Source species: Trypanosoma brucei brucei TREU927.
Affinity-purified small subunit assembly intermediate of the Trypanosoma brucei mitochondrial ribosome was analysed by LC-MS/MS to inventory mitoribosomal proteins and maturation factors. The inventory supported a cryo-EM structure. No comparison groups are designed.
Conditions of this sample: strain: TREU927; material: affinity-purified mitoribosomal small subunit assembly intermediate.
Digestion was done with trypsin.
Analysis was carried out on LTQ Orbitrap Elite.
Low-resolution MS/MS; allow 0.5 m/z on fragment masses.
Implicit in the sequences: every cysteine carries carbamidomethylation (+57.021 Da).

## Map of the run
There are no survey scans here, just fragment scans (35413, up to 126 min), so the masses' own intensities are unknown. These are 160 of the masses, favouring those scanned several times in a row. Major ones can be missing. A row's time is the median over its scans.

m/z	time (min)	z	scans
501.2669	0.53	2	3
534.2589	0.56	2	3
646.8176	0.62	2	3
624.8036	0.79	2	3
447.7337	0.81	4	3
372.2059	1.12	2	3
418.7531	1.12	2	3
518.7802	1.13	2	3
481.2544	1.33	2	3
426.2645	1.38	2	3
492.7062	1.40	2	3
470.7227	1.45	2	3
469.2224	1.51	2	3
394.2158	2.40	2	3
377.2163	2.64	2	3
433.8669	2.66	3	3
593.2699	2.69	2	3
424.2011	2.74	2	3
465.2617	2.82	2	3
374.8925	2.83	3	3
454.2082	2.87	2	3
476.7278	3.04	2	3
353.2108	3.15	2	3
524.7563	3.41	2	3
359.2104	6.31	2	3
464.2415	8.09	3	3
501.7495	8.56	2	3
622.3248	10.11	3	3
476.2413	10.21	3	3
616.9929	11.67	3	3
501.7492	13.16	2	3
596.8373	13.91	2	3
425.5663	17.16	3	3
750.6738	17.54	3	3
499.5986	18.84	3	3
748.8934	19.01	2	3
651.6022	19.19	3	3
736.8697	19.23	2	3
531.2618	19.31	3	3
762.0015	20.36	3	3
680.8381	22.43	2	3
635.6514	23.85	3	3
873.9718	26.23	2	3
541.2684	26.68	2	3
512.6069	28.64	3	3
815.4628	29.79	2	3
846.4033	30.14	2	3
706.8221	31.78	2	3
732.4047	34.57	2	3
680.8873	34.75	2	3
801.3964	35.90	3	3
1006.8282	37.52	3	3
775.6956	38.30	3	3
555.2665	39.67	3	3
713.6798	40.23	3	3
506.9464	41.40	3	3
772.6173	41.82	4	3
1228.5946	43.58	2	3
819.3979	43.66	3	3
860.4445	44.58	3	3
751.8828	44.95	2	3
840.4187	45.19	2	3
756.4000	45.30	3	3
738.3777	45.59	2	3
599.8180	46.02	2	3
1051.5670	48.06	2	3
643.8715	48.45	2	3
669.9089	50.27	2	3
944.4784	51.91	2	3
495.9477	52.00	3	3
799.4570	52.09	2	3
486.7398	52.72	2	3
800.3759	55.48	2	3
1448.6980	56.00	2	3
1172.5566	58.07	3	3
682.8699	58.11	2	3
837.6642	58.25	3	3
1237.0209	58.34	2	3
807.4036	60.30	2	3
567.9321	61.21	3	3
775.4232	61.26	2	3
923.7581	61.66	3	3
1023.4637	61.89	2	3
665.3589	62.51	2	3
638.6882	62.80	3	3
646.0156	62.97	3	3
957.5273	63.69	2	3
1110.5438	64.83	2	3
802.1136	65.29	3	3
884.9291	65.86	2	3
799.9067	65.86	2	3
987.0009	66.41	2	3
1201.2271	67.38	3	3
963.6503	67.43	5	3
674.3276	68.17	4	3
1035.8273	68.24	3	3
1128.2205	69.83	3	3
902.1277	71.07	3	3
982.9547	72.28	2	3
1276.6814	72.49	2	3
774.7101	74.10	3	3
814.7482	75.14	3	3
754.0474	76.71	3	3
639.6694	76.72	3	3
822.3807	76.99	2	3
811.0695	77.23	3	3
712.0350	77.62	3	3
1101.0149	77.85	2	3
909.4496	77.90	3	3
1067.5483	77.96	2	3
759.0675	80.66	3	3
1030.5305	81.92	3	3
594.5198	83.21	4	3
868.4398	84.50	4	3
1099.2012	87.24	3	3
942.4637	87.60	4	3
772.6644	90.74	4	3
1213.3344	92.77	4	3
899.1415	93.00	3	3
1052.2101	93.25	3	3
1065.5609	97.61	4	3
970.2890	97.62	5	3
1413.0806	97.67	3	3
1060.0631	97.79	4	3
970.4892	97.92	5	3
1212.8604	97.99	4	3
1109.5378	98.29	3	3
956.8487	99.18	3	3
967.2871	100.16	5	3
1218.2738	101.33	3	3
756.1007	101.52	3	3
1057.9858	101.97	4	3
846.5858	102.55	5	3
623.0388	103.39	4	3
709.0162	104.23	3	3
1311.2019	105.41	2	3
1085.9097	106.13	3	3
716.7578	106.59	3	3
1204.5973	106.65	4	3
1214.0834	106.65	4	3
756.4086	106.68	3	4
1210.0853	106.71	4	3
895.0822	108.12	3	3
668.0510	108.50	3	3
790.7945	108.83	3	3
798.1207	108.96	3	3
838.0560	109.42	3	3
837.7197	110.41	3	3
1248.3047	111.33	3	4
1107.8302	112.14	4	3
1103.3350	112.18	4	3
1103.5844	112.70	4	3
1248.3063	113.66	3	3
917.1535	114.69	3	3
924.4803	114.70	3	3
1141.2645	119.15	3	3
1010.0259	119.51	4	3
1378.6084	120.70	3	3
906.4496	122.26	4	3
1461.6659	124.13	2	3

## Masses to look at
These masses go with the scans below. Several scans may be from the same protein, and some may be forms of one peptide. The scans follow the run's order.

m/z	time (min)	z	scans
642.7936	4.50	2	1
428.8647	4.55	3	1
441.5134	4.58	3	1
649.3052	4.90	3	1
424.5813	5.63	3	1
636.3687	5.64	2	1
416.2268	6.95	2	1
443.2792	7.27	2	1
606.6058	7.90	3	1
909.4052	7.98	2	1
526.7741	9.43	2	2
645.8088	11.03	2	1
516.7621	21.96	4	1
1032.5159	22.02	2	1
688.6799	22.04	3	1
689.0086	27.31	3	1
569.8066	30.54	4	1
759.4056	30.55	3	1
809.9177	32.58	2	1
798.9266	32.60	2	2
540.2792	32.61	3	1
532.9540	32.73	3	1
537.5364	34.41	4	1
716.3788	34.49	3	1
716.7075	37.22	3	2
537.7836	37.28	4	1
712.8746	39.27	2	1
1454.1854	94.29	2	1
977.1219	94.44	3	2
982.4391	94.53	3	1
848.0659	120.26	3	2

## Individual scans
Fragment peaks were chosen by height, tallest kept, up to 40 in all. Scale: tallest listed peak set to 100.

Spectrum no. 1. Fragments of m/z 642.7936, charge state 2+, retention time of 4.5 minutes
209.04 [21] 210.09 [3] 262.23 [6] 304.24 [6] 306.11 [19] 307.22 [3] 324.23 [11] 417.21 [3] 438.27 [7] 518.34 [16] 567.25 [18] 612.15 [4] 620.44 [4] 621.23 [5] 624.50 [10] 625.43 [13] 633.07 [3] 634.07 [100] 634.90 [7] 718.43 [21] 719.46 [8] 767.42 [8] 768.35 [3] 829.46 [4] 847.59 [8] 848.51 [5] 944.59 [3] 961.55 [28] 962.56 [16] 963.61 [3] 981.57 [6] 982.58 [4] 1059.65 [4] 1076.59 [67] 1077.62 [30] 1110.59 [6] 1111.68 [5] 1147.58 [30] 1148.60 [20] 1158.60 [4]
Fragment ions: y2 (304.24), y3 (417.21), y4 (518.34), y6 (718.43), y7 (847.59), y8 (961.55), y9 (1076.59), y10 (1147.58), b2 (209.04), b3 (324.23), b4 (438.27), b5 (567.25), b7 (767.42), b9 (981.57), b10 (1110.59), y7-18 (829.46), y8-17 (944.59), y9-17 (1059.65), b3-18 (306.11), b6-18 (620.44), b6-17 (621.23), parent-18(2+) (634.07), y6 iso1 (719.46), b7 iso1 (768.35), y7 iso1 (848.51), y8 iso1 (962.56), b9 iso1 (982.58), y9 iso1 (1077.62), b10 iso1 (1111.68), y10 iso1 (1148.60)
Best match: HADNEAETIER (secure, 99%)
From: Uncharacterized protein (Tb07.28B13.550, Q57WG6)

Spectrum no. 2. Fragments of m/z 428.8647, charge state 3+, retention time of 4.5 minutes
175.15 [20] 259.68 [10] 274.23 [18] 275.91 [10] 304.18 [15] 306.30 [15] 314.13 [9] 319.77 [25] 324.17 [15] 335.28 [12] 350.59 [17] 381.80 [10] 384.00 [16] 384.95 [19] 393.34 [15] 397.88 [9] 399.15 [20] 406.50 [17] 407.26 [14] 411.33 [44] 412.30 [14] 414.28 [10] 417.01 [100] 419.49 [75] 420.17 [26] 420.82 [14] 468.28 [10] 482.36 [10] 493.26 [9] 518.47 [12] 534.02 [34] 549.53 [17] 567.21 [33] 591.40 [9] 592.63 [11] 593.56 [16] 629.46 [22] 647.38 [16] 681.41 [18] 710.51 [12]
Fragment ions: y1 (175.15), y2 (304.18), y4(2+) (259.68), y5 (647.38), b5 (567.21), b6(2+) (319.77), b4-18 (420.17), b9-18(2+) (482.36), b3 or y5(2+) (324.17)
Best match: HADNEAETIER (secure, 99%)
From: Uncharacterized protein (Tb07.28B13.550, Q57WG6)

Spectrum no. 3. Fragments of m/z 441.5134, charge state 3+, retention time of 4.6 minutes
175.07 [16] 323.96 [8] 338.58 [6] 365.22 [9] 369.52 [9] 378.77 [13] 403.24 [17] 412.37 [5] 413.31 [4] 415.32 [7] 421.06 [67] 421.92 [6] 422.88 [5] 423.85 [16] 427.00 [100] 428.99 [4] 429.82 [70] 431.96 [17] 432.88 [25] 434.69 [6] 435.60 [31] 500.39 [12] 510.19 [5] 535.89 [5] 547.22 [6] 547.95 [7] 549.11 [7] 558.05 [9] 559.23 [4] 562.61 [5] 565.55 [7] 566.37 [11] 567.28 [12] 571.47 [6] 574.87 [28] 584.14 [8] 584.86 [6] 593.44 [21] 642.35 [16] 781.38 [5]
Fragment ions: none made
Best match: not identified

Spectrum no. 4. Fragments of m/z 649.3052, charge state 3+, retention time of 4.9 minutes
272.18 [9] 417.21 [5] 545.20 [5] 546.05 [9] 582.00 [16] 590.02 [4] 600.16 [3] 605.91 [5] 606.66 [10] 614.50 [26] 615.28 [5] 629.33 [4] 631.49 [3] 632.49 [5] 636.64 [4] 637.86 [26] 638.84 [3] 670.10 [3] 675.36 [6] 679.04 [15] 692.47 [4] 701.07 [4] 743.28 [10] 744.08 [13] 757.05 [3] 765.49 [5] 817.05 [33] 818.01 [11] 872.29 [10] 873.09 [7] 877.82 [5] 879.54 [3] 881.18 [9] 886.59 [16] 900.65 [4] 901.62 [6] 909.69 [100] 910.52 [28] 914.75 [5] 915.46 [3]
Fragment ions: y3 (417.21), y4 (546.05), y5 (675.36), y10(2+) (614.50), y11(2+) (679.04), y12(2+) (743.28), y13(2+) (817.05), y14(2+) (881.18), y15(2+) (909.69), y15(3+) (606.66), b13(2+) (765.49), b15(2+) (886.59)
Best match: KGQFEEGHSRDEELER (secure, 99%)
From: Enoyl-CoA hydratase/isomerase domain-containing protein (Tb11.01.1910, Q383R4)

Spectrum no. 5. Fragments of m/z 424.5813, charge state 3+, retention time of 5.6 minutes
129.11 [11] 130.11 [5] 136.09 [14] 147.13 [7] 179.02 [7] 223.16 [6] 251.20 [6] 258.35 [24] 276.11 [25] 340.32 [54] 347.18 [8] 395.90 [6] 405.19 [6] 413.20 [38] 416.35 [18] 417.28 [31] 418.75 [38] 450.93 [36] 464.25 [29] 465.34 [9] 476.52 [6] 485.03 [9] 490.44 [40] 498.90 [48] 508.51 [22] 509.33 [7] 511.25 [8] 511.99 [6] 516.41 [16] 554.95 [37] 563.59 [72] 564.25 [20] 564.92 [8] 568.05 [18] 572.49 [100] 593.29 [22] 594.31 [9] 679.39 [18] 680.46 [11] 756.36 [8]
Fragment ions: y1 (147.13), y2 (276.11), y3 (405.19), y7(2+) (450.93), y8(2+) (508.51), y9(2+) (572.49), b4 (485.03), b8(2+) (498.90), b9(2+) (563.59), b6-18(2+) (347.18), y1-18 or b2(2+) (129.11), parent-18(3+) (418.75)
Best match: KQDILLREEK (secure, 99%)
From: Uncharacterized protein (Tb07.28B13.550, Q57WG6)

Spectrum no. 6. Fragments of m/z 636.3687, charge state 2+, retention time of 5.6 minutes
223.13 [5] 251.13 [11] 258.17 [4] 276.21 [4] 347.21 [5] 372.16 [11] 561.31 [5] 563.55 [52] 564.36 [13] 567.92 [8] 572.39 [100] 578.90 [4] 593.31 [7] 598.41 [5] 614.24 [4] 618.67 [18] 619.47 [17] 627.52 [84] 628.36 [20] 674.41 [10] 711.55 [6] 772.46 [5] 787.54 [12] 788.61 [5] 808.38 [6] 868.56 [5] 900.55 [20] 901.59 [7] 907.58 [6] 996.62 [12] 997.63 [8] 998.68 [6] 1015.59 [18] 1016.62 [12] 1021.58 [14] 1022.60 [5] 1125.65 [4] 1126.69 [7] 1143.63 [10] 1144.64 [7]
Fragment ions: y2 (276.21), y4 (561.31), y5 (674.41), y6 (787.54), y7 (900.55), y8 (1015.59), y9 (1143.63), y9(2+) (572.39), b3 (372.16), b5 (598.41), b6 (711.55), b8 (996.62), y2-18 (258.17), y9-17 (1126.69), b9(2+) or y9-18(2+) (563.55), parent-18(2+) (627.52), y6 iso1 (788.61), y7 iso1 (901.59), y8 iso1 (1016.62), y9 iso1 (1144.64)
Best match: KQDILLREEK (secure, 99%)
From: Uncharacterized protein (Tb07.28B13.550, Q57WG6)

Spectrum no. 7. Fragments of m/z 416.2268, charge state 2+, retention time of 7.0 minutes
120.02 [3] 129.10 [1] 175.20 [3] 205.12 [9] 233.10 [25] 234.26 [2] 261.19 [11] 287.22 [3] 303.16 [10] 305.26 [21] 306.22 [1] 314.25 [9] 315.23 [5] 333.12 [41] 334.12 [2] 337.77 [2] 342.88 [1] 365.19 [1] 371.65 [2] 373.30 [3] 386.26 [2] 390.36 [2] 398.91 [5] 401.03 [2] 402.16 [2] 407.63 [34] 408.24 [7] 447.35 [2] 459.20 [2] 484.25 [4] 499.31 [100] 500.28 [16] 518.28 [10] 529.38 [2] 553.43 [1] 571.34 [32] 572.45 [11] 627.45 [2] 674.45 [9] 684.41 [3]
Fragment ions: y1 (175.20), y3 (303.16), y5 (499.31), y6(2+) (314.25), y7 (684.41), b2 (205.12), b3 (333.12), b5 (529.38), a3 (305.26), parent-18(2+) (407.63), y5 iso1 (500.28)
Best match: FGQPVGAR (secure, 99%)
From: Uncharacterized protein (Tb07.28B13.550, Q57WG6)

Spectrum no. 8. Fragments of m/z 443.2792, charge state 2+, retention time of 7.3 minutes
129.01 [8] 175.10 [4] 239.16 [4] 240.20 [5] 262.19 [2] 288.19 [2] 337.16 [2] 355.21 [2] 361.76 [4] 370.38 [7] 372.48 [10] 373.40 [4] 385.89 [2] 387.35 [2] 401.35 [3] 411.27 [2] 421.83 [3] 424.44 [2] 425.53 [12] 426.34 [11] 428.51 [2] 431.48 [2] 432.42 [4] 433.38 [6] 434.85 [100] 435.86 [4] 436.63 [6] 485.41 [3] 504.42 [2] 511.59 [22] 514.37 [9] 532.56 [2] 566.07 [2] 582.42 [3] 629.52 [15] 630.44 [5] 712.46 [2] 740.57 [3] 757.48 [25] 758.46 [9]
Relative to scan 6, this peptide measures about 386.18 Da lighter. Shared peaks include scan 6's b3. Moved by the same mass: that scan's y4 to 175.10 (y1 here), y5 to 288.19 (y2 here), y6 to 401.35 (y3 here), y7 to 514.37 (y4 here), y8 to 629.52 (y5 here).
Fragment ions: y1 (175.10), y2 (288.19), y3 (401.35), y4 (514.37), y5 (629.52), y6 (757.48), b3 (372.48), b4 (485.41), y6-17 (740.57), b2-18 (239.16), b2-17 (240.20), b3-17 (355.21), y5 iso1 (630.44), y6 iso1 (758.46)
Best match: KQDILLR (secure, 99%)
From: Uncharacterized protein (Tb07.28B13.550, Q57WG6)

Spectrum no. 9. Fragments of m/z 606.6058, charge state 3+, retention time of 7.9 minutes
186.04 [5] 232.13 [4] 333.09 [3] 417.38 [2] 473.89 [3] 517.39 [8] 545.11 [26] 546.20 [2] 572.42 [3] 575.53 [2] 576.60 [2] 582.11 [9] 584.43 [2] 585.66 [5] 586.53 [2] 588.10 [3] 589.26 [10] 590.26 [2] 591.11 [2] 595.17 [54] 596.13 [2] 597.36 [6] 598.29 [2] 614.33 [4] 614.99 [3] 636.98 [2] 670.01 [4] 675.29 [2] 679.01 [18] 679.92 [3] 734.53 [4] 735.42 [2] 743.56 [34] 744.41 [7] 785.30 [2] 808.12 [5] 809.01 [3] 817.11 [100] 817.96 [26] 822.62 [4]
Against scan 4, this peptide measures about 128.10 Da lighter. Shared peaks include that scan's y5, y10(2+), y11(2+), y12(2+) and y13(2+). Shifted by that mass, divided by the ion's charge: scan 4's b15(2+) to 822.62 (b14(2+) here).
Fragment ions: y5 (675.29), y7(2+) (473.89), y8(2+) (517.39), y10(2+) (614.33), y11(2+) (679.01), y12(2+) (743.56), y13(2+) (817.11), y13(3+) (545.11), b2 (186.04), b3 (333.09), b5 (591.11), b7 (785.30), b10(2+) (572.42), b14(2+) (822.62)
Best match: GQFEEGHSRDEELER (secure, 99%)
From: Enoyl-CoA hydratase/isomerase domain-containing protein (Tb11.01.1910, Q383R4)

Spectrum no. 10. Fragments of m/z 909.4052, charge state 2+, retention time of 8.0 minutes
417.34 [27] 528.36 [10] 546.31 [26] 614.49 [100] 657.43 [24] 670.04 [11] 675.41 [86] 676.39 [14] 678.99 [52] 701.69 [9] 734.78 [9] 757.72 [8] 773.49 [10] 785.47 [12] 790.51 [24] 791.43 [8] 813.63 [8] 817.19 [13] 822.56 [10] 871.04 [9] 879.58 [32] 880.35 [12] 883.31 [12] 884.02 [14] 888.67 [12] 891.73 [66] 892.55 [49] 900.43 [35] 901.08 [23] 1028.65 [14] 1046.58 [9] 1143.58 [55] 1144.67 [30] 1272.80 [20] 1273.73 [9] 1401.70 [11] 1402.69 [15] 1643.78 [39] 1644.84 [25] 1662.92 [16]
The same neutral mass as scan 9, in a different charge state and at about the same time. Recurring here: that scan's b7, b14(2+), y5, y10(2+), y11(2+) and y13(2+).
Fragment ions: y3 (417.34), y4 (546.31), y5 (675.41), y6 (790.51), y10(2+) (614.49), y11(2+) (678.99), y13(2+) (817.19), b7 (785.47), b9 (1028.65), b10 (1143.58), b12 (1401.70), b14 (1643.78), b14(2+) (822.56), y4-18 (528.36), y5-18 (657.43), y6-17 (773.49), y11-18(2+) (670.04), parent-18(2+) (900.43), y5 iso1 (676.39), y6 iso1 (791.43), b10 iso1 (1144.67), b14 iso1 (1644.84)
Best match: GQFEEGHSRDEELER (secure, 99%)
From: Enoyl-CoA hydratase/isomerase domain-containing protein (Tb11.01.1910, Q383R4)

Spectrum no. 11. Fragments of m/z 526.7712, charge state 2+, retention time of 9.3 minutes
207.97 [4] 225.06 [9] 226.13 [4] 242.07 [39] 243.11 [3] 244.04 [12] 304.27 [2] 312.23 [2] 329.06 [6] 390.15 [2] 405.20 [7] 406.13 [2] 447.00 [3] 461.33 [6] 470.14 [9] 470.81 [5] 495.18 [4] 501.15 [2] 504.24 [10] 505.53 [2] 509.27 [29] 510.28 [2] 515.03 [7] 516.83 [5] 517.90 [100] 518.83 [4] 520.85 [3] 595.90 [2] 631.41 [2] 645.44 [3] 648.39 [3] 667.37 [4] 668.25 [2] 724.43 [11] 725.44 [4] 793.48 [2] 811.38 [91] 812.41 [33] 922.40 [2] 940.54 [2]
Fragment ions: y3 (405.20), y4 (504.24), y5 (667.37), y6 (724.43), y7 (811.38), y8(2+) (470.14), b2 (242.07), b3 (329.06), b6 (648.39), y7-18 (793.48), b2-17 (225.06), b3-17 (312.23), y4-18(2+) or y4-17(2+) (244.04), parent-18(2+) (517.90), y3 iso1 (406.13), y5 iso1 (668.25), y6 iso1 (725.44), y7 iso1 (812.41)
Best match: IQSGYVTER (secure, 99%)
From: Uncharacterized protein (Tb07.28B13.550, Q57WG6)

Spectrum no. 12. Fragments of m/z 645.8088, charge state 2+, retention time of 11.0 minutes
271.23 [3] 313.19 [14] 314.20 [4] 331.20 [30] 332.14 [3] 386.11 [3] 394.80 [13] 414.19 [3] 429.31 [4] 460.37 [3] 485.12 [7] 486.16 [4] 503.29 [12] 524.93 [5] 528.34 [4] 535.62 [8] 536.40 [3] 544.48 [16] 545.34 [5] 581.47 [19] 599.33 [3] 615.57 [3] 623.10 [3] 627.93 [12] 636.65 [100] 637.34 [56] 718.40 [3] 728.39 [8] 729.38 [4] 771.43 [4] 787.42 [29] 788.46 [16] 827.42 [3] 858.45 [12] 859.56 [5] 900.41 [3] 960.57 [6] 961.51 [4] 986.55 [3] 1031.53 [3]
Fragment ions: y2 (331.20), y4 (545.34), y6 (788.46), y6(2+) (394.80), y8(2+) (524.93), y9(2+) (581.47), b4 (503.29), b8 (960.57), y2-18 (313.19), y3-17 (429.31), y4-17 (528.34), y6-17 (771.43), y7-17 (900.41), y8-17 (1031.53), b5-18 (599.33), b6-18 (728.39), b7-18 (827.42), a6 (718.40), parent-18(2+) (636.65), b8 iso1 (961.51)
Best match: ELMENEVDRR (secure, 99%)
From: Uncharacterized protein (Tb07.28B13.550, Q57WG6)

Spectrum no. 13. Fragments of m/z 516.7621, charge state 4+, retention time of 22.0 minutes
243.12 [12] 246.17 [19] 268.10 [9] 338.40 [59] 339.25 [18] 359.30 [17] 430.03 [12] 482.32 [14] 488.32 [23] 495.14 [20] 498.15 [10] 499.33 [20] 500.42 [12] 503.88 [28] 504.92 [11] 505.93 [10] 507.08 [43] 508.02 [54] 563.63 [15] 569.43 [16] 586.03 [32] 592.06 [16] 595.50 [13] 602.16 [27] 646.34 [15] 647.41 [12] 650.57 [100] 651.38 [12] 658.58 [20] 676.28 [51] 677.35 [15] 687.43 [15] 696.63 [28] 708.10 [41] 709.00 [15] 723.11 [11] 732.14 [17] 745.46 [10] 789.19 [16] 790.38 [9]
Fragment ions: y2 (246.17), y3 (359.30), y4 (488.32), y10(2+) (508.02), b2 (243.12), b13(2+) (696.63), b14(2+) (732.14), b15(2+) (789.19)
Best match: ELHIGCDKPLGGNANEIAR (probable, 90%)
From: Uncharacterized protein (Tb07.28B13.550, Q57WG6)

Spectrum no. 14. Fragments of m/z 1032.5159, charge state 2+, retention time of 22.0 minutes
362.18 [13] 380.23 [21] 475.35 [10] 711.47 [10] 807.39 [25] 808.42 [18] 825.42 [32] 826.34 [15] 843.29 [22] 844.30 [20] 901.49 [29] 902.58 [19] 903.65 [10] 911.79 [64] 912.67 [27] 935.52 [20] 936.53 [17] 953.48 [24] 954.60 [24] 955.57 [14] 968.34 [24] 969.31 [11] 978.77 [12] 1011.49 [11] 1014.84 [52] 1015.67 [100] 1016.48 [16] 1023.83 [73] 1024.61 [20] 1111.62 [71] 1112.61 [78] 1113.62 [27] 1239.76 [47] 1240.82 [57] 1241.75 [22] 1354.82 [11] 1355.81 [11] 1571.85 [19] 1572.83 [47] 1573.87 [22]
Fragment ions: y9 (901.49), y11 (1111.62), y12 (1239.76), y13 (1354.82), y15 (1571.85), y16(2+) (843.29), y17(2+) (911.79), y18(2+) (968.34), b3 (380.23), b7 (825.42), b8 (953.48), b3-18 (362.18), b4-18 (475.35), b7-18 (807.39), b8-18 (935.52), parent-18(2+) (1023.83), b7 iso1 (826.34), y9 iso1 (902.58), y13 iso1 (1355.81)
Best match: ELHIGCDKPLGGNANEIAR (secure, 99%)
From: Uncharacterized protein (Tb07.28B13.550, Q57WG6)

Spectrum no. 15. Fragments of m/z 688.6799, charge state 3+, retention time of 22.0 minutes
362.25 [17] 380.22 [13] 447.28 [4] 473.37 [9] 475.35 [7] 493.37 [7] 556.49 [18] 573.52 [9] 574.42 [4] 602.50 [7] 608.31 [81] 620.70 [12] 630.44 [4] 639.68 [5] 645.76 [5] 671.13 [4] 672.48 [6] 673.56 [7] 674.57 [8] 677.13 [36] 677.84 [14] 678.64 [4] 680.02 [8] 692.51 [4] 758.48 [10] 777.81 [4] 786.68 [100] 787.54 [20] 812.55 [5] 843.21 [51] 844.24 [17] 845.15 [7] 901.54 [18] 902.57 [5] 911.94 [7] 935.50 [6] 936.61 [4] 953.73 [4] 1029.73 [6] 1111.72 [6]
Same neutral mass as scan 14, in a different charge state and at about the same time. Recurring here: that scan's b3, b8, y9, y11 and y16(2+).
Fragment ions: y6 (673.56), y9 (901.54), y11 (1111.72), y11(2+) (556.49), y12(2+) (620.70), y13(2+) (677.84), y15(2+) (786.68), y16(2+) (843.21), y17(3+) (608.31), b3 (380.22), b4 (493.37), b8 (953.73), b3-18 (362.25), b4-18 (475.35), b6-18 (692.51), b8-18 (935.50), b10-18(2+) (573.52), y9 iso1 (902.57)
Best match: ELHIGCDKPLGGNANEIAR (secure, 99%)
From: Uncharacterized protein (Tb07.28B13.550, Q57WG6)

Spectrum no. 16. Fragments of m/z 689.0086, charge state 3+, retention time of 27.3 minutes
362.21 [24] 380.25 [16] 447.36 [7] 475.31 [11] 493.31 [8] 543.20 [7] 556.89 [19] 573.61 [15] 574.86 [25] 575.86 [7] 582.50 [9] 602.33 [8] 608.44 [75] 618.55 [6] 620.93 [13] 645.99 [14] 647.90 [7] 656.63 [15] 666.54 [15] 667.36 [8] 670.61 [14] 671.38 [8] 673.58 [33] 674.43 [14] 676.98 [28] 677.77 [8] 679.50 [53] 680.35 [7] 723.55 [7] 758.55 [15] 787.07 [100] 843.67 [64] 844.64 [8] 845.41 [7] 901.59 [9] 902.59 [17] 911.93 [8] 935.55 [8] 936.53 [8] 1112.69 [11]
Compared with scan 15, the neutral mass is about 0.99 Da heavier. Recurring here: that scan's b3, b4, y6, y11(2+), y12(2+), y15(2+), y16(2+) and y17(3+).
Fragment ions: y5 (602.33), y6 (673.58), y9 (902.59), y11 (1112.69), y11(2+) (556.89), y12(2+) (620.93), y14(2+) (758.55), y15(2+) (787.07), y16(2+) (843.67), y17(2+) (911.93), y17(3+) (608.44), b3 (380.25), b4 (493.31), b10(2+) (582.50), b3-18 (362.21), b4-18 (475.31), b8-18 (935.55), b10-18(2+) (573.61), b14-18(2+) (723.55), b17-18(2+) (901.59), y6 iso1 (674.43)
Best match: ELHIGCDKPLGGN[Deamidated]ANEIAR (probable, 85%) or ELHIGCDKPLGGNAN[Deamidated]EIAR (outside chance, 10%)
Positional isomers that this scan does not fully resolve.
From: Uncharacterized protein (Tb07.28B13.550, Q57WG6)

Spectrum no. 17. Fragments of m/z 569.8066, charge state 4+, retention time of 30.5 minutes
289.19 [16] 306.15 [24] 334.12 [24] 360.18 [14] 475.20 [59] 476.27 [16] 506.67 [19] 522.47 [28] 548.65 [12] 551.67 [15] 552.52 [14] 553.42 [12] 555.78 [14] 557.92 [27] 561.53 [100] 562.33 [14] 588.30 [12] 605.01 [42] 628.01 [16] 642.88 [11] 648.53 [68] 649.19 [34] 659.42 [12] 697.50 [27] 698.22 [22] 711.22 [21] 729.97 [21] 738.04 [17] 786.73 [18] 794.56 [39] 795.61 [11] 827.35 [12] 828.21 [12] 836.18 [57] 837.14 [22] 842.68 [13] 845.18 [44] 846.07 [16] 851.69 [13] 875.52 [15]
Fragment ions: y3 (360.18), y4 (475.20), y5 (588.30), y10(2+) (522.47), y12(2+) (628.01), y16(2+) (851.69), y18(3+) (648.53), b2 (334.12), b13(2+) (738.04), b14(2+) (794.56), b15(2+) (845.18), b15-18(2+) (836.18), a2 (306.15), y4 iso1 (476.27)
Best match: WFIQPGRHPNPSGLTLN[Deamidated]GRK (probable, 95%)
From: Enoyl-CoA hydratase/isomerase domain-containing protein (Tb11.01.1910, Q383R4)

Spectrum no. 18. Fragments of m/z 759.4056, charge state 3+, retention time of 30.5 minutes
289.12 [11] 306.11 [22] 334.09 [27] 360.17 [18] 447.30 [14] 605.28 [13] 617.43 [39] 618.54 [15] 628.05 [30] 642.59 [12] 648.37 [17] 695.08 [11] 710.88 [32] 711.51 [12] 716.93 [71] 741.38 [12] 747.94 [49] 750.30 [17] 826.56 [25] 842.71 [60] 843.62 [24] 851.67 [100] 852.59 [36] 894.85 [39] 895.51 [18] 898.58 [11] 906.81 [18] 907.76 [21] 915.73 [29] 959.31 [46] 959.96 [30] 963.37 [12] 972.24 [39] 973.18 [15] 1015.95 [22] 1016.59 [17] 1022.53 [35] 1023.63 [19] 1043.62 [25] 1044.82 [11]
The same neutral mass as scan 17, in a different charge state and at about the same time. Recurring here: that scan's b2, y3, y12(2+) and y16(2+).
Fragment ions: y3 (360.17), y10 (1043.62), y12(2+) (628.05), y16(2+) (851.67), y17(2+) (915.73), y18(2+) (972.24), b2 (334.09), b3 (447.30), b8 (1022.53), b10(2+) (617.43), b17(2+) (959.31), b19(3+) (710.88), a2 (306.11), b8 iso1 (1023.63), y10 iso1 (1044.82)
Best match: WFIQPGRHPNPSGLTLN[Deamidated]GRK (probable, 90%)
From: Enoyl-CoA hydratase/isomerase domain-containing protein (Tb11.01.1910, Q383R4)

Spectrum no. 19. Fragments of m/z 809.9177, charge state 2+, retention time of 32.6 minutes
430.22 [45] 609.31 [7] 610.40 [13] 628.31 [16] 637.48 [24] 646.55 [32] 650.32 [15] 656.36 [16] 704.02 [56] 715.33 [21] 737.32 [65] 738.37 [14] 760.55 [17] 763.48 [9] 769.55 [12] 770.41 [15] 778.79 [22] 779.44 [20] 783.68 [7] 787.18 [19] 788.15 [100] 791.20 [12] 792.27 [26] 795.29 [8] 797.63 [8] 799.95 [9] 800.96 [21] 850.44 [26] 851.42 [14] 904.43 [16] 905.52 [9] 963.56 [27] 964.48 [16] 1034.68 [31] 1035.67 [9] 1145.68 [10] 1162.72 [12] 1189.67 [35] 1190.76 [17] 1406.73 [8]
Fragment ions: none made
Best match: no confident match

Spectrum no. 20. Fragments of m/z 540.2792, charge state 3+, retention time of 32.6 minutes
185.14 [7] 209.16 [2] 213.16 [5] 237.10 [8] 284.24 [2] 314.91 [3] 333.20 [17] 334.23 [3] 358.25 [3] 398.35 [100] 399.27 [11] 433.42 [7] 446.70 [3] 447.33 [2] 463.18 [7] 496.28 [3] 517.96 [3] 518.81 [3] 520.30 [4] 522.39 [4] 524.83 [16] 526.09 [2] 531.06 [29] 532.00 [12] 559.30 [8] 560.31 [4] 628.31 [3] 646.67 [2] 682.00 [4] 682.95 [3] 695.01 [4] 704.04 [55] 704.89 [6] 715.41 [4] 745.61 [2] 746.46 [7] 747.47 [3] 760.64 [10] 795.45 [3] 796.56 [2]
Fragment ions: y3 (333.20), y6 (628.31), y7 (715.41), y7(2+) (358.25), y13(2+) (704.04), y14(2+) (760.64), b2 (213.16), b9(2+) (496.28), a2 (185.14)
Best match: VIDEQALISPTPGEK with a sodium ion in place of a proton (+21.982 Da); the site is not settled (probable, 90%)
From: Uncharacterized protein (Tb07.28B13.550, Q57WG6)

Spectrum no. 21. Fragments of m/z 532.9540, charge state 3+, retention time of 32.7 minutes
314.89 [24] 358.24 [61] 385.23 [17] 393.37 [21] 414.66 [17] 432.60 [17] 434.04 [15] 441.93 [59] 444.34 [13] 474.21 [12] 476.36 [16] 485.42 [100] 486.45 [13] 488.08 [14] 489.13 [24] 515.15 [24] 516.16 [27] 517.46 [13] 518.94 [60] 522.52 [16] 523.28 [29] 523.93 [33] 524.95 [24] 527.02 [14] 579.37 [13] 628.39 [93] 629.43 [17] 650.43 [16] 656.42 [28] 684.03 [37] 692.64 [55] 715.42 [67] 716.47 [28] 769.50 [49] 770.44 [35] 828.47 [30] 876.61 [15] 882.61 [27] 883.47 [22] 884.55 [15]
Relative to scan 20, the neutral mass is about 21.98 Da lighter. Recurring here: scan 20's y6, y7 and y7(2+). Shifted by that mass, divided by the ion's charge: scan 20's b9(2+) to 485.42, y13(2+) to 692.64.
Fragment ions: y6 (628.39), y6(2+) (314.89), y7 (715.42), y7(2+) (358.24), y8 (828.47), y8(2+) (414.66), y13(2+) (692.64), b6 (656.42), b7 (769.50), b7(2+) (385.23), b8 (882.61), b8(2+) (441.93), b9(2+) (485.42), b9-18(2+) (476.36), parent-18(3+) (527.02), y6 iso1 (629.43), y7 iso1 (716.47)
Best match: VIDEQALISPTPGEK (probable, 90%)
From: Uncharacterized protein (Tb07.28B13.550, Q57WG6)

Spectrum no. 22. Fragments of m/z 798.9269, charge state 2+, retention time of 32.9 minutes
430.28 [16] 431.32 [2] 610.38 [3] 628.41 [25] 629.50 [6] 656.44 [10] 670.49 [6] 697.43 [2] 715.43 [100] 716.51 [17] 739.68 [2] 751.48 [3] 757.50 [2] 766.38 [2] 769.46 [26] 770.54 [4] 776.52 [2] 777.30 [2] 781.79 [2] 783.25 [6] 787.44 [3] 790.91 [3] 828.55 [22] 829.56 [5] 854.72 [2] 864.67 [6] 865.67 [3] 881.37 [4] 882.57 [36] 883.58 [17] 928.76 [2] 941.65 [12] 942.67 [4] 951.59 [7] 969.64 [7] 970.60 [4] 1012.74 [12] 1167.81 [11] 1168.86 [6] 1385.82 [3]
The same neutral mass as scan 21, at another charge and at about the same time. Shared peaks include that scan's b6, b7, b8, y6, y7 and y8.
Fragment ions: y4 (430.28), y6 (628.41), y7 (715.43), y8 (828.55), y9 (941.65), y10 (1012.74), b6 (656.44), b7 (769.46), b8 (882.57), b9 (969.64), b11 (1167.81), y6-18 (610.38), y7-18 (697.43), b7-18 (751.48), b8-18 (864.67), b9-18 (951.59), y4 iso1 (431.32), y6 iso1 (629.50), y7 iso1 (716.51), b7 iso1 (770.54), y8 iso1 (829.56), b8 iso1 (883.58), y9 iso1 (942.67), b9 iso1 (970.60), b11 iso1 (1168.86)
Best match: VIDEQALISPTPGEK (probable, 90%)
From: Uncharacterized protein (Tb07.28B13.550, Q57WG6)

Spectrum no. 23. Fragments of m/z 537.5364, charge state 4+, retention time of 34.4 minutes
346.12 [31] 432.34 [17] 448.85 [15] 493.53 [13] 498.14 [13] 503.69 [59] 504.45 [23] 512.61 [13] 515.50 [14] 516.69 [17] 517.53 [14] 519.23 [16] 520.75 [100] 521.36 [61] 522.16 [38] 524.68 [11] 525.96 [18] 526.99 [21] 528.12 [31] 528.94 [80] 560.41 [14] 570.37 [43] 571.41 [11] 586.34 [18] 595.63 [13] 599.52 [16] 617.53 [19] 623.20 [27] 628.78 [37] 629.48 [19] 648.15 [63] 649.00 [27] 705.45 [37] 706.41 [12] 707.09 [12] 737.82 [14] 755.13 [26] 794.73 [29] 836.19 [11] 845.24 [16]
Compared with scan 17, the neutral mass is about 129.08 Da lighter. Shared peaks include that scan's b13(2+), b14(2+) and b15(2+). Shifted by that mass: that scan's y4 to 346.12 (y3 here).
Fragment ions: y3 (346.12), b10(2+) (617.53), b13(2+) (737.82), b14(2+) (794.73), b15(2+) (845.24), y5 or b9(2+) (560.41)
Best match: WFIQPGRHPNPSGLTLNGR (probable, 90%)
From: Enoyl-CoA hydratase/isomerase domain-containing protein (Tb11.01.1910, Q383R4)

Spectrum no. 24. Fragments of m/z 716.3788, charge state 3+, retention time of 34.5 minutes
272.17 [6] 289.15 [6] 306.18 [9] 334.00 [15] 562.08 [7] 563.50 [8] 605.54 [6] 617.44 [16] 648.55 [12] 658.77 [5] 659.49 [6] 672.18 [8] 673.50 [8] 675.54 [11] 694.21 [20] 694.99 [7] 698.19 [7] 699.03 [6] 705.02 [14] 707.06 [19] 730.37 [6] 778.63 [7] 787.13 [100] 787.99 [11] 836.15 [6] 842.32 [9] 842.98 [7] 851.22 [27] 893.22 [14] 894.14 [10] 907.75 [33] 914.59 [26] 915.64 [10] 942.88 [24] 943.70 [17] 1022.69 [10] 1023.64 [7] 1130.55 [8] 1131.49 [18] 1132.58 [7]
Relative to scan 18, this peptide measures about 129.08 Da lighter. Recurring here: that scan's b2, b8 and b10(2+). Shifted by that mass, divided by the ion's charge: scan 18's y10 to 914.59 (y9 here), y12(2+) to 563.50 (y11(2+) here), y16(2+) to 787.13 (y15(2+) here), y17(2+) to 851.22 (y16(2+) here), y18(2+) to 907.75 (y17(2+) here).
Fragment ions: y6 (673.50), y7 (730.37), y9 (914.59), y11(2+) (563.50), y15(2+) (787.13), y16(2+) (851.22), y17(2+) (907.75), y17(3+) (605.54), b2 (334.00), b5 (672.18), b8 (1022.69), b10(2+) (617.44), b15-18(2+) (836.15), a2 (306.18), y9 iso1 (915.64), b8 iso1 (1023.64)
Best match: WFIQPGRHPNPSGLTLNGR (probable, 90%)
From: Enoyl-CoA hydratase/isomerase domain-containing protein (Tb11.01.1910, Q383R4)

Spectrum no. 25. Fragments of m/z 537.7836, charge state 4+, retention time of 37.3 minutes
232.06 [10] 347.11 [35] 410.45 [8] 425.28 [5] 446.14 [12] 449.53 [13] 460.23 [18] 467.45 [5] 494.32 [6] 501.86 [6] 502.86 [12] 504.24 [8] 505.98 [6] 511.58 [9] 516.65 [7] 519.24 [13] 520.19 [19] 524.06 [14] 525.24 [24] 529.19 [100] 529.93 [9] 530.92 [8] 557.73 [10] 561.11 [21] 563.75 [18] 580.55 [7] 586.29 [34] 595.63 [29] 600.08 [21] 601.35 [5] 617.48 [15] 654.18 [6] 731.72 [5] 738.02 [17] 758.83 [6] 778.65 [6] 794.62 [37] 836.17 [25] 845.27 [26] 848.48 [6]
Compared with scan 23, this peptide measures about 0.99 Da heavier. Recurring here: scan 23's b10(2+), b13(2+), b14(2+) and b15(2+).
Fragment ions: y2 (232.06), y3 (347.11), y4 (460.23), y5 (561.11), b8(2+) (511.58), b10(2+) (617.48), b13(2+) (738.02), b14(2+) (794.62), b15(2+) (845.27), b5-18 (654.18), y11(2+) or b15(3+) (563.75)
Best match: WFIQPGRHPNPSGLTLN[Deamidated]GR (probable, 90%)
From: Enoyl-CoA hydratase/isomerase domain-containing protein (Tb11.01.1910, Q383R4)

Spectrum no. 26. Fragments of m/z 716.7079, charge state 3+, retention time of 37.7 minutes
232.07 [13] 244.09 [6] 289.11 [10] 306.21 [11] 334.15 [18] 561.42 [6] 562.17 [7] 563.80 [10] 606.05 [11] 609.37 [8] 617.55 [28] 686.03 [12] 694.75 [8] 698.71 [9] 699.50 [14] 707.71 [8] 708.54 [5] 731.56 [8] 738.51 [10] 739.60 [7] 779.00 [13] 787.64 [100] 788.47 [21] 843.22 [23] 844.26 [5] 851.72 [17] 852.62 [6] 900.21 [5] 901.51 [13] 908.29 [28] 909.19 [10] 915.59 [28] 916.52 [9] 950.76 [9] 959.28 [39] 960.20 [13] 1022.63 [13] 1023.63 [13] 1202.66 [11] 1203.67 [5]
Same neutral mass as scan 25, in a different charge state and at about the same time. Shared peaks include that scan's b10(2+), y2 and y5.
Fragment ions: y2 (232.07), y5 (561.42), y7 (731.56), y9 (915.59), y15(2+) (787.64), y16(2+) (851.72), y17(2+) (908.29), y17(3+) (606.05), b2 (334.15), b8 (1022.63), b10(2+) (617.55), b16(2+) (901.51), b17(2+) (959.28), a2 (306.21), y11(2+) or b15(3+) (563.80), y9 iso1 (916.52)
Best match: WFIQPGRHPNPSGLTLN[Deamidated]GR (secure, 99%)
From: Enoyl-CoA hydratase/isomerase domain-containing protein (Tb11.01.1910, Q383R4)

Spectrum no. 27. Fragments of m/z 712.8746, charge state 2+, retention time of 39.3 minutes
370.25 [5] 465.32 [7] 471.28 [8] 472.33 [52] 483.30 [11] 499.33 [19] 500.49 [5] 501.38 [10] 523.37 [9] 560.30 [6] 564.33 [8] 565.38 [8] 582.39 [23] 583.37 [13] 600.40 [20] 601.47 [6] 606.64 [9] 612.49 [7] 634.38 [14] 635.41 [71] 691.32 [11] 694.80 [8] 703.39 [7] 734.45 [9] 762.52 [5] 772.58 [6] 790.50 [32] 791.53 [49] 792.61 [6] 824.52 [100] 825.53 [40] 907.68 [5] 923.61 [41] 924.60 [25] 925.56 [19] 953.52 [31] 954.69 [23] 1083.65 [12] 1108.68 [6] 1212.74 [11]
Fragment ions: y4 (472.33), y5 (635.41), y6 (734.45), y7 (791.53), y9 (1083.65), y10 (1212.74), b4 (471.28), b5 (634.38), b6 (691.32), b7 (790.50), b8 (953.52), b7-18 (772.58), a7 (762.52), y7 iso1 (792.61)
Best match: LVEEYGVYPSLR (secure, 99%)
From: Uncharacterized protein (Tb07.28B13.550, Q57WG6)

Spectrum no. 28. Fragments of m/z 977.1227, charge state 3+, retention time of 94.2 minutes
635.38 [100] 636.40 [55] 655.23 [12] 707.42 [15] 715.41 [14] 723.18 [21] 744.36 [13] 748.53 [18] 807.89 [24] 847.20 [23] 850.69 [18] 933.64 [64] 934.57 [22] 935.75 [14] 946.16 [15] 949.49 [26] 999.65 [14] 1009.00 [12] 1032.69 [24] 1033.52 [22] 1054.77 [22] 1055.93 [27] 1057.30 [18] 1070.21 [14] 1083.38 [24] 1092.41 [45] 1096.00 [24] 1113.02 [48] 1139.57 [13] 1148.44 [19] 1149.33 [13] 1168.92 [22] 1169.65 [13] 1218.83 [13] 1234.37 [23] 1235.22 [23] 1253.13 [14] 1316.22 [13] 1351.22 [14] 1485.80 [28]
Fragment ions: none made
Best match: unknown

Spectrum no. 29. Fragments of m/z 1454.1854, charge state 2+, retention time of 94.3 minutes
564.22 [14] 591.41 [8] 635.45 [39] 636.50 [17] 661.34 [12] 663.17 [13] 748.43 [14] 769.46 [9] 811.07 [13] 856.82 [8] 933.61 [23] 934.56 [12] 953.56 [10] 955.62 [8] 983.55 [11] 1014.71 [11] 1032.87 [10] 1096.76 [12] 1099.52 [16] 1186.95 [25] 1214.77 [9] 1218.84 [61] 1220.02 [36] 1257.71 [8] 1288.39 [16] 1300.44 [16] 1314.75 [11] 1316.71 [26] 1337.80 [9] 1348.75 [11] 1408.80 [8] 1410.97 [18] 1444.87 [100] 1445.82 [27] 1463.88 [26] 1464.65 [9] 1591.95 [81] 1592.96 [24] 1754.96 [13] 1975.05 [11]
Fragment ions: y5 (635.45), y6 (748.43), y8 (933.61), y9 (1032.87), y10 (1218.84), y12 (1444.87), y13 (1591.95), y14 (1754.96), b11 (1316.71), b16 (1975.05), y9-18 (1014.71), y5 iso1 (636.50), y8 iso1 (934.56), y10 iso1 (1220.02), y12 iso1 (1445.82), y13 iso1 (1592.96)
Best match: LDAYMLDDDTYFPEWVNALPYSIR (probable, 90%)
From: Uncharacterized protein (Tb07.28B13.550, Q57WG6)

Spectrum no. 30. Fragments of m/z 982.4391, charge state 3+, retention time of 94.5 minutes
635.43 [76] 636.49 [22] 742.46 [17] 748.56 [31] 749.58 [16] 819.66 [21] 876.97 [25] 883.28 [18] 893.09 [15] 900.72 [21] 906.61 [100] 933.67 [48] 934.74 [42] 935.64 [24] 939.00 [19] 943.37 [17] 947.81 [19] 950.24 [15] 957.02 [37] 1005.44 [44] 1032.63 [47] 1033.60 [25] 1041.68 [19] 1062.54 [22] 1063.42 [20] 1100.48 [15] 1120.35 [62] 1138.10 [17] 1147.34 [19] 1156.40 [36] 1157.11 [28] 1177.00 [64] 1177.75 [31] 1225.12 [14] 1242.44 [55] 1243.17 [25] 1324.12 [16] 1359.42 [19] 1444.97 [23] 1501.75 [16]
Relative to scan 29, the neutral mass is about 37.94 Da heavier. Shared peaks include that scan's y5, y6, y8, y9 and y12.
Fragment ions: y5 (635.43), y6 (748.56), y7 (819.66), y8 (933.67), y9 (1032.63), y12 (1444.97), y16(2+) (1005.44), y18(2+) (1120.35), y19(2+) (1177.00), y20(2+) (1242.44), y22(2+) (1359.42), b12 (1501.75), b19(2+) (1156.40), b12-18(2+) (742.46), b19-18(2+) (1147.34), y17(2+) or a9 (1062.54), y5 iso1 (636.49), y6 iso1 (749.58), y9 iso1 (1033.60)
Best match: LDAYMLDDDTYFPEWVNALPYSIR and a calcium ion in place of two protons (+37.947 Da), position not fixed by the fragments (probable, 90%)
From: Uncharacterized protein (Tb07.28B13.550, Q57WG6)

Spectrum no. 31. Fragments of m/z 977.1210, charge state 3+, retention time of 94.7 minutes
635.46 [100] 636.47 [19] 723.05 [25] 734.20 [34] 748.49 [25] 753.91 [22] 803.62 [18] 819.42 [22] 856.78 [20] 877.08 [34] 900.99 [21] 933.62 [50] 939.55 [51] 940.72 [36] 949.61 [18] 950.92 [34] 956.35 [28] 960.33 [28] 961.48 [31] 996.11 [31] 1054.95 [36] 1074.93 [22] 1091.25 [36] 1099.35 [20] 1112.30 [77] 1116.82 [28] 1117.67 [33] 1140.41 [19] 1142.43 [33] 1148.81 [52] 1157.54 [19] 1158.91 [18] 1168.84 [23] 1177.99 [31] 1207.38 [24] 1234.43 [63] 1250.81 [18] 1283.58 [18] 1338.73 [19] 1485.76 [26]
Fragment ions: none made
Best match: no reliable match

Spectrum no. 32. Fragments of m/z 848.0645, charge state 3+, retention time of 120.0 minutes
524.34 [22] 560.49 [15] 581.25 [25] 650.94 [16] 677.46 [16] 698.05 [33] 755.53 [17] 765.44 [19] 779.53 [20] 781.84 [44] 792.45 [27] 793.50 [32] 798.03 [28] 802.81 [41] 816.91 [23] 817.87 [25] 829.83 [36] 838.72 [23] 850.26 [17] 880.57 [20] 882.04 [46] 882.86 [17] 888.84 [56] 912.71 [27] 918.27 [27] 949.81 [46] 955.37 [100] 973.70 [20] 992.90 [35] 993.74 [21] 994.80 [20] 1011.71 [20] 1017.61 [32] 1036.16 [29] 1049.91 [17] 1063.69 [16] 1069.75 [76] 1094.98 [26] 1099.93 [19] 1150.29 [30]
Fragment ions: none made
Best match: no reliable match

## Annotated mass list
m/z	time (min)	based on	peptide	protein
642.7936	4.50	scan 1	HADNEAETIER	Tb07.28B13.550
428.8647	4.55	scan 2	HADNEAETIER	Tb07.28B13.550
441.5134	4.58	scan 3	unassigned	-
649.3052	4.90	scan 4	KGQFEEGHSRDEELER	Enoyl-CoA hydratase/isomerase domain-containing protein (Q383R4)
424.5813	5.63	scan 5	KQDILLREEK	Tb07.28B13.550
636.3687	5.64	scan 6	KQDILLREEK	Tb07.28B13.550
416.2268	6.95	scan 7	FGQPVGAR	Tb07.28B13.550
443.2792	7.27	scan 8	KQDILLR	Tb07.28B13.550
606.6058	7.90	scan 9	GQFEEGHSRDEELER	Enoyl-CoA hydratase/isomerase domain-containing protein (Q383R4)
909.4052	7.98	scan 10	GQFEEGHSRDEELER	Enoyl-CoA hydratase/isomerase domain-containing protein (Q383R4)
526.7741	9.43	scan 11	IQSGYVTER	Tb07.28B13.550
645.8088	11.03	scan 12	ELMENEVDRR	Tb07.28B13.550
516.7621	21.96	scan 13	ELHIGCDKPLGGNANEIAR	Tb07.28B13.550
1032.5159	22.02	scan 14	ELHIGCDKPLGGNANEIAR	Tb07.28B13.550
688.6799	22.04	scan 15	ELHIGCDKPLGGNANEIAR	Tb07.28B13.550
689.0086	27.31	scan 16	ELHIGCDKPLGGN[Deamidated]ANEIAR (site uncertain)	Tb07.28B13.550
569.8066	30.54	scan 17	WFIQPGRHPNPSGLTLN[Deamidated]GRK	Enoyl-CoA hydratase/isomerase domain-containing protein (Q383R4)
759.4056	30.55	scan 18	WFIQPGRHPNPSGLTLN[Deamidated]GRK	Enoyl-CoA hydratase/isomerase domain-containing protein (Q383R4)
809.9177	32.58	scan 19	unassigned	-
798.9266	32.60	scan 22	VIDEQALISPTPGEK	Tb07.28B13.550
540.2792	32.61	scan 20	VIDEQALISPTPGEK + a sodium ion in place of a proton (+21.982 Da) (site open)	Tb07.28B13.550
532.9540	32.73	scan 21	VIDEQALISPTPGEK	Tb07.28B13.550
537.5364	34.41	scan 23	WFIQPGRHPNPSGLTLNGR	Enoyl-CoA hydratase/isomerase domain-containing protein (Q383R4)
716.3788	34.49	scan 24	WFIQPGRHPNPSGLTLNGR	Enoyl-CoA hydratase/isomerase domain-containing protein (Q383R4)
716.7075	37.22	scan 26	WFIQPGRHPNPSGLTLN[Deamidated]GR	Enoyl-CoA hydratase/isomerase domain-containing protein (Q383R4)
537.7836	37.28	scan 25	WFIQPGRHPNPSGLTLN[Deamidated]GR	Enoyl-CoA hydratase/isomerase domain-containing protein (Q383R4)
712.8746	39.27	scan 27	LVEEYGVYPSLR	Tb07.28B13.550
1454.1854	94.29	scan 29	LDAYMLDDDTYFPEWVNALPYSIR	Tb07.28B13.550
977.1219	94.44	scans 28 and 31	unassigned	-
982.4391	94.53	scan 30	LDAYMLDDDTYFPEWVNALPYSIR with a calcium ion in place of two protons (+37.947 Da); the site is not settled	Tb07.28B13.550
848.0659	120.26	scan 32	unassigned	-

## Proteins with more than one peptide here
- Scans 1, 2, 5, 6, 7, 8, 11, 12, 13, 14, 15, 16, 20, 21, 22, 27, 29 and 30: 10 peptides of Uncharacterized protein (Tb07.28B13.550, Q57WG6). These scans cover residues 62-71, 79-121, 128-137, 144-151, 162-172 and 177-212 of its 482 residues.
- Scans 4, 9, 10, 17, 18, 23, 24, 25 and 26: 4 peptides of Enoyl-CoA hydratase/isomerase domain-containing protein (Tb11.01.1910, Q383R4). These scans cover residues 1120-1154 of its 1211 residues.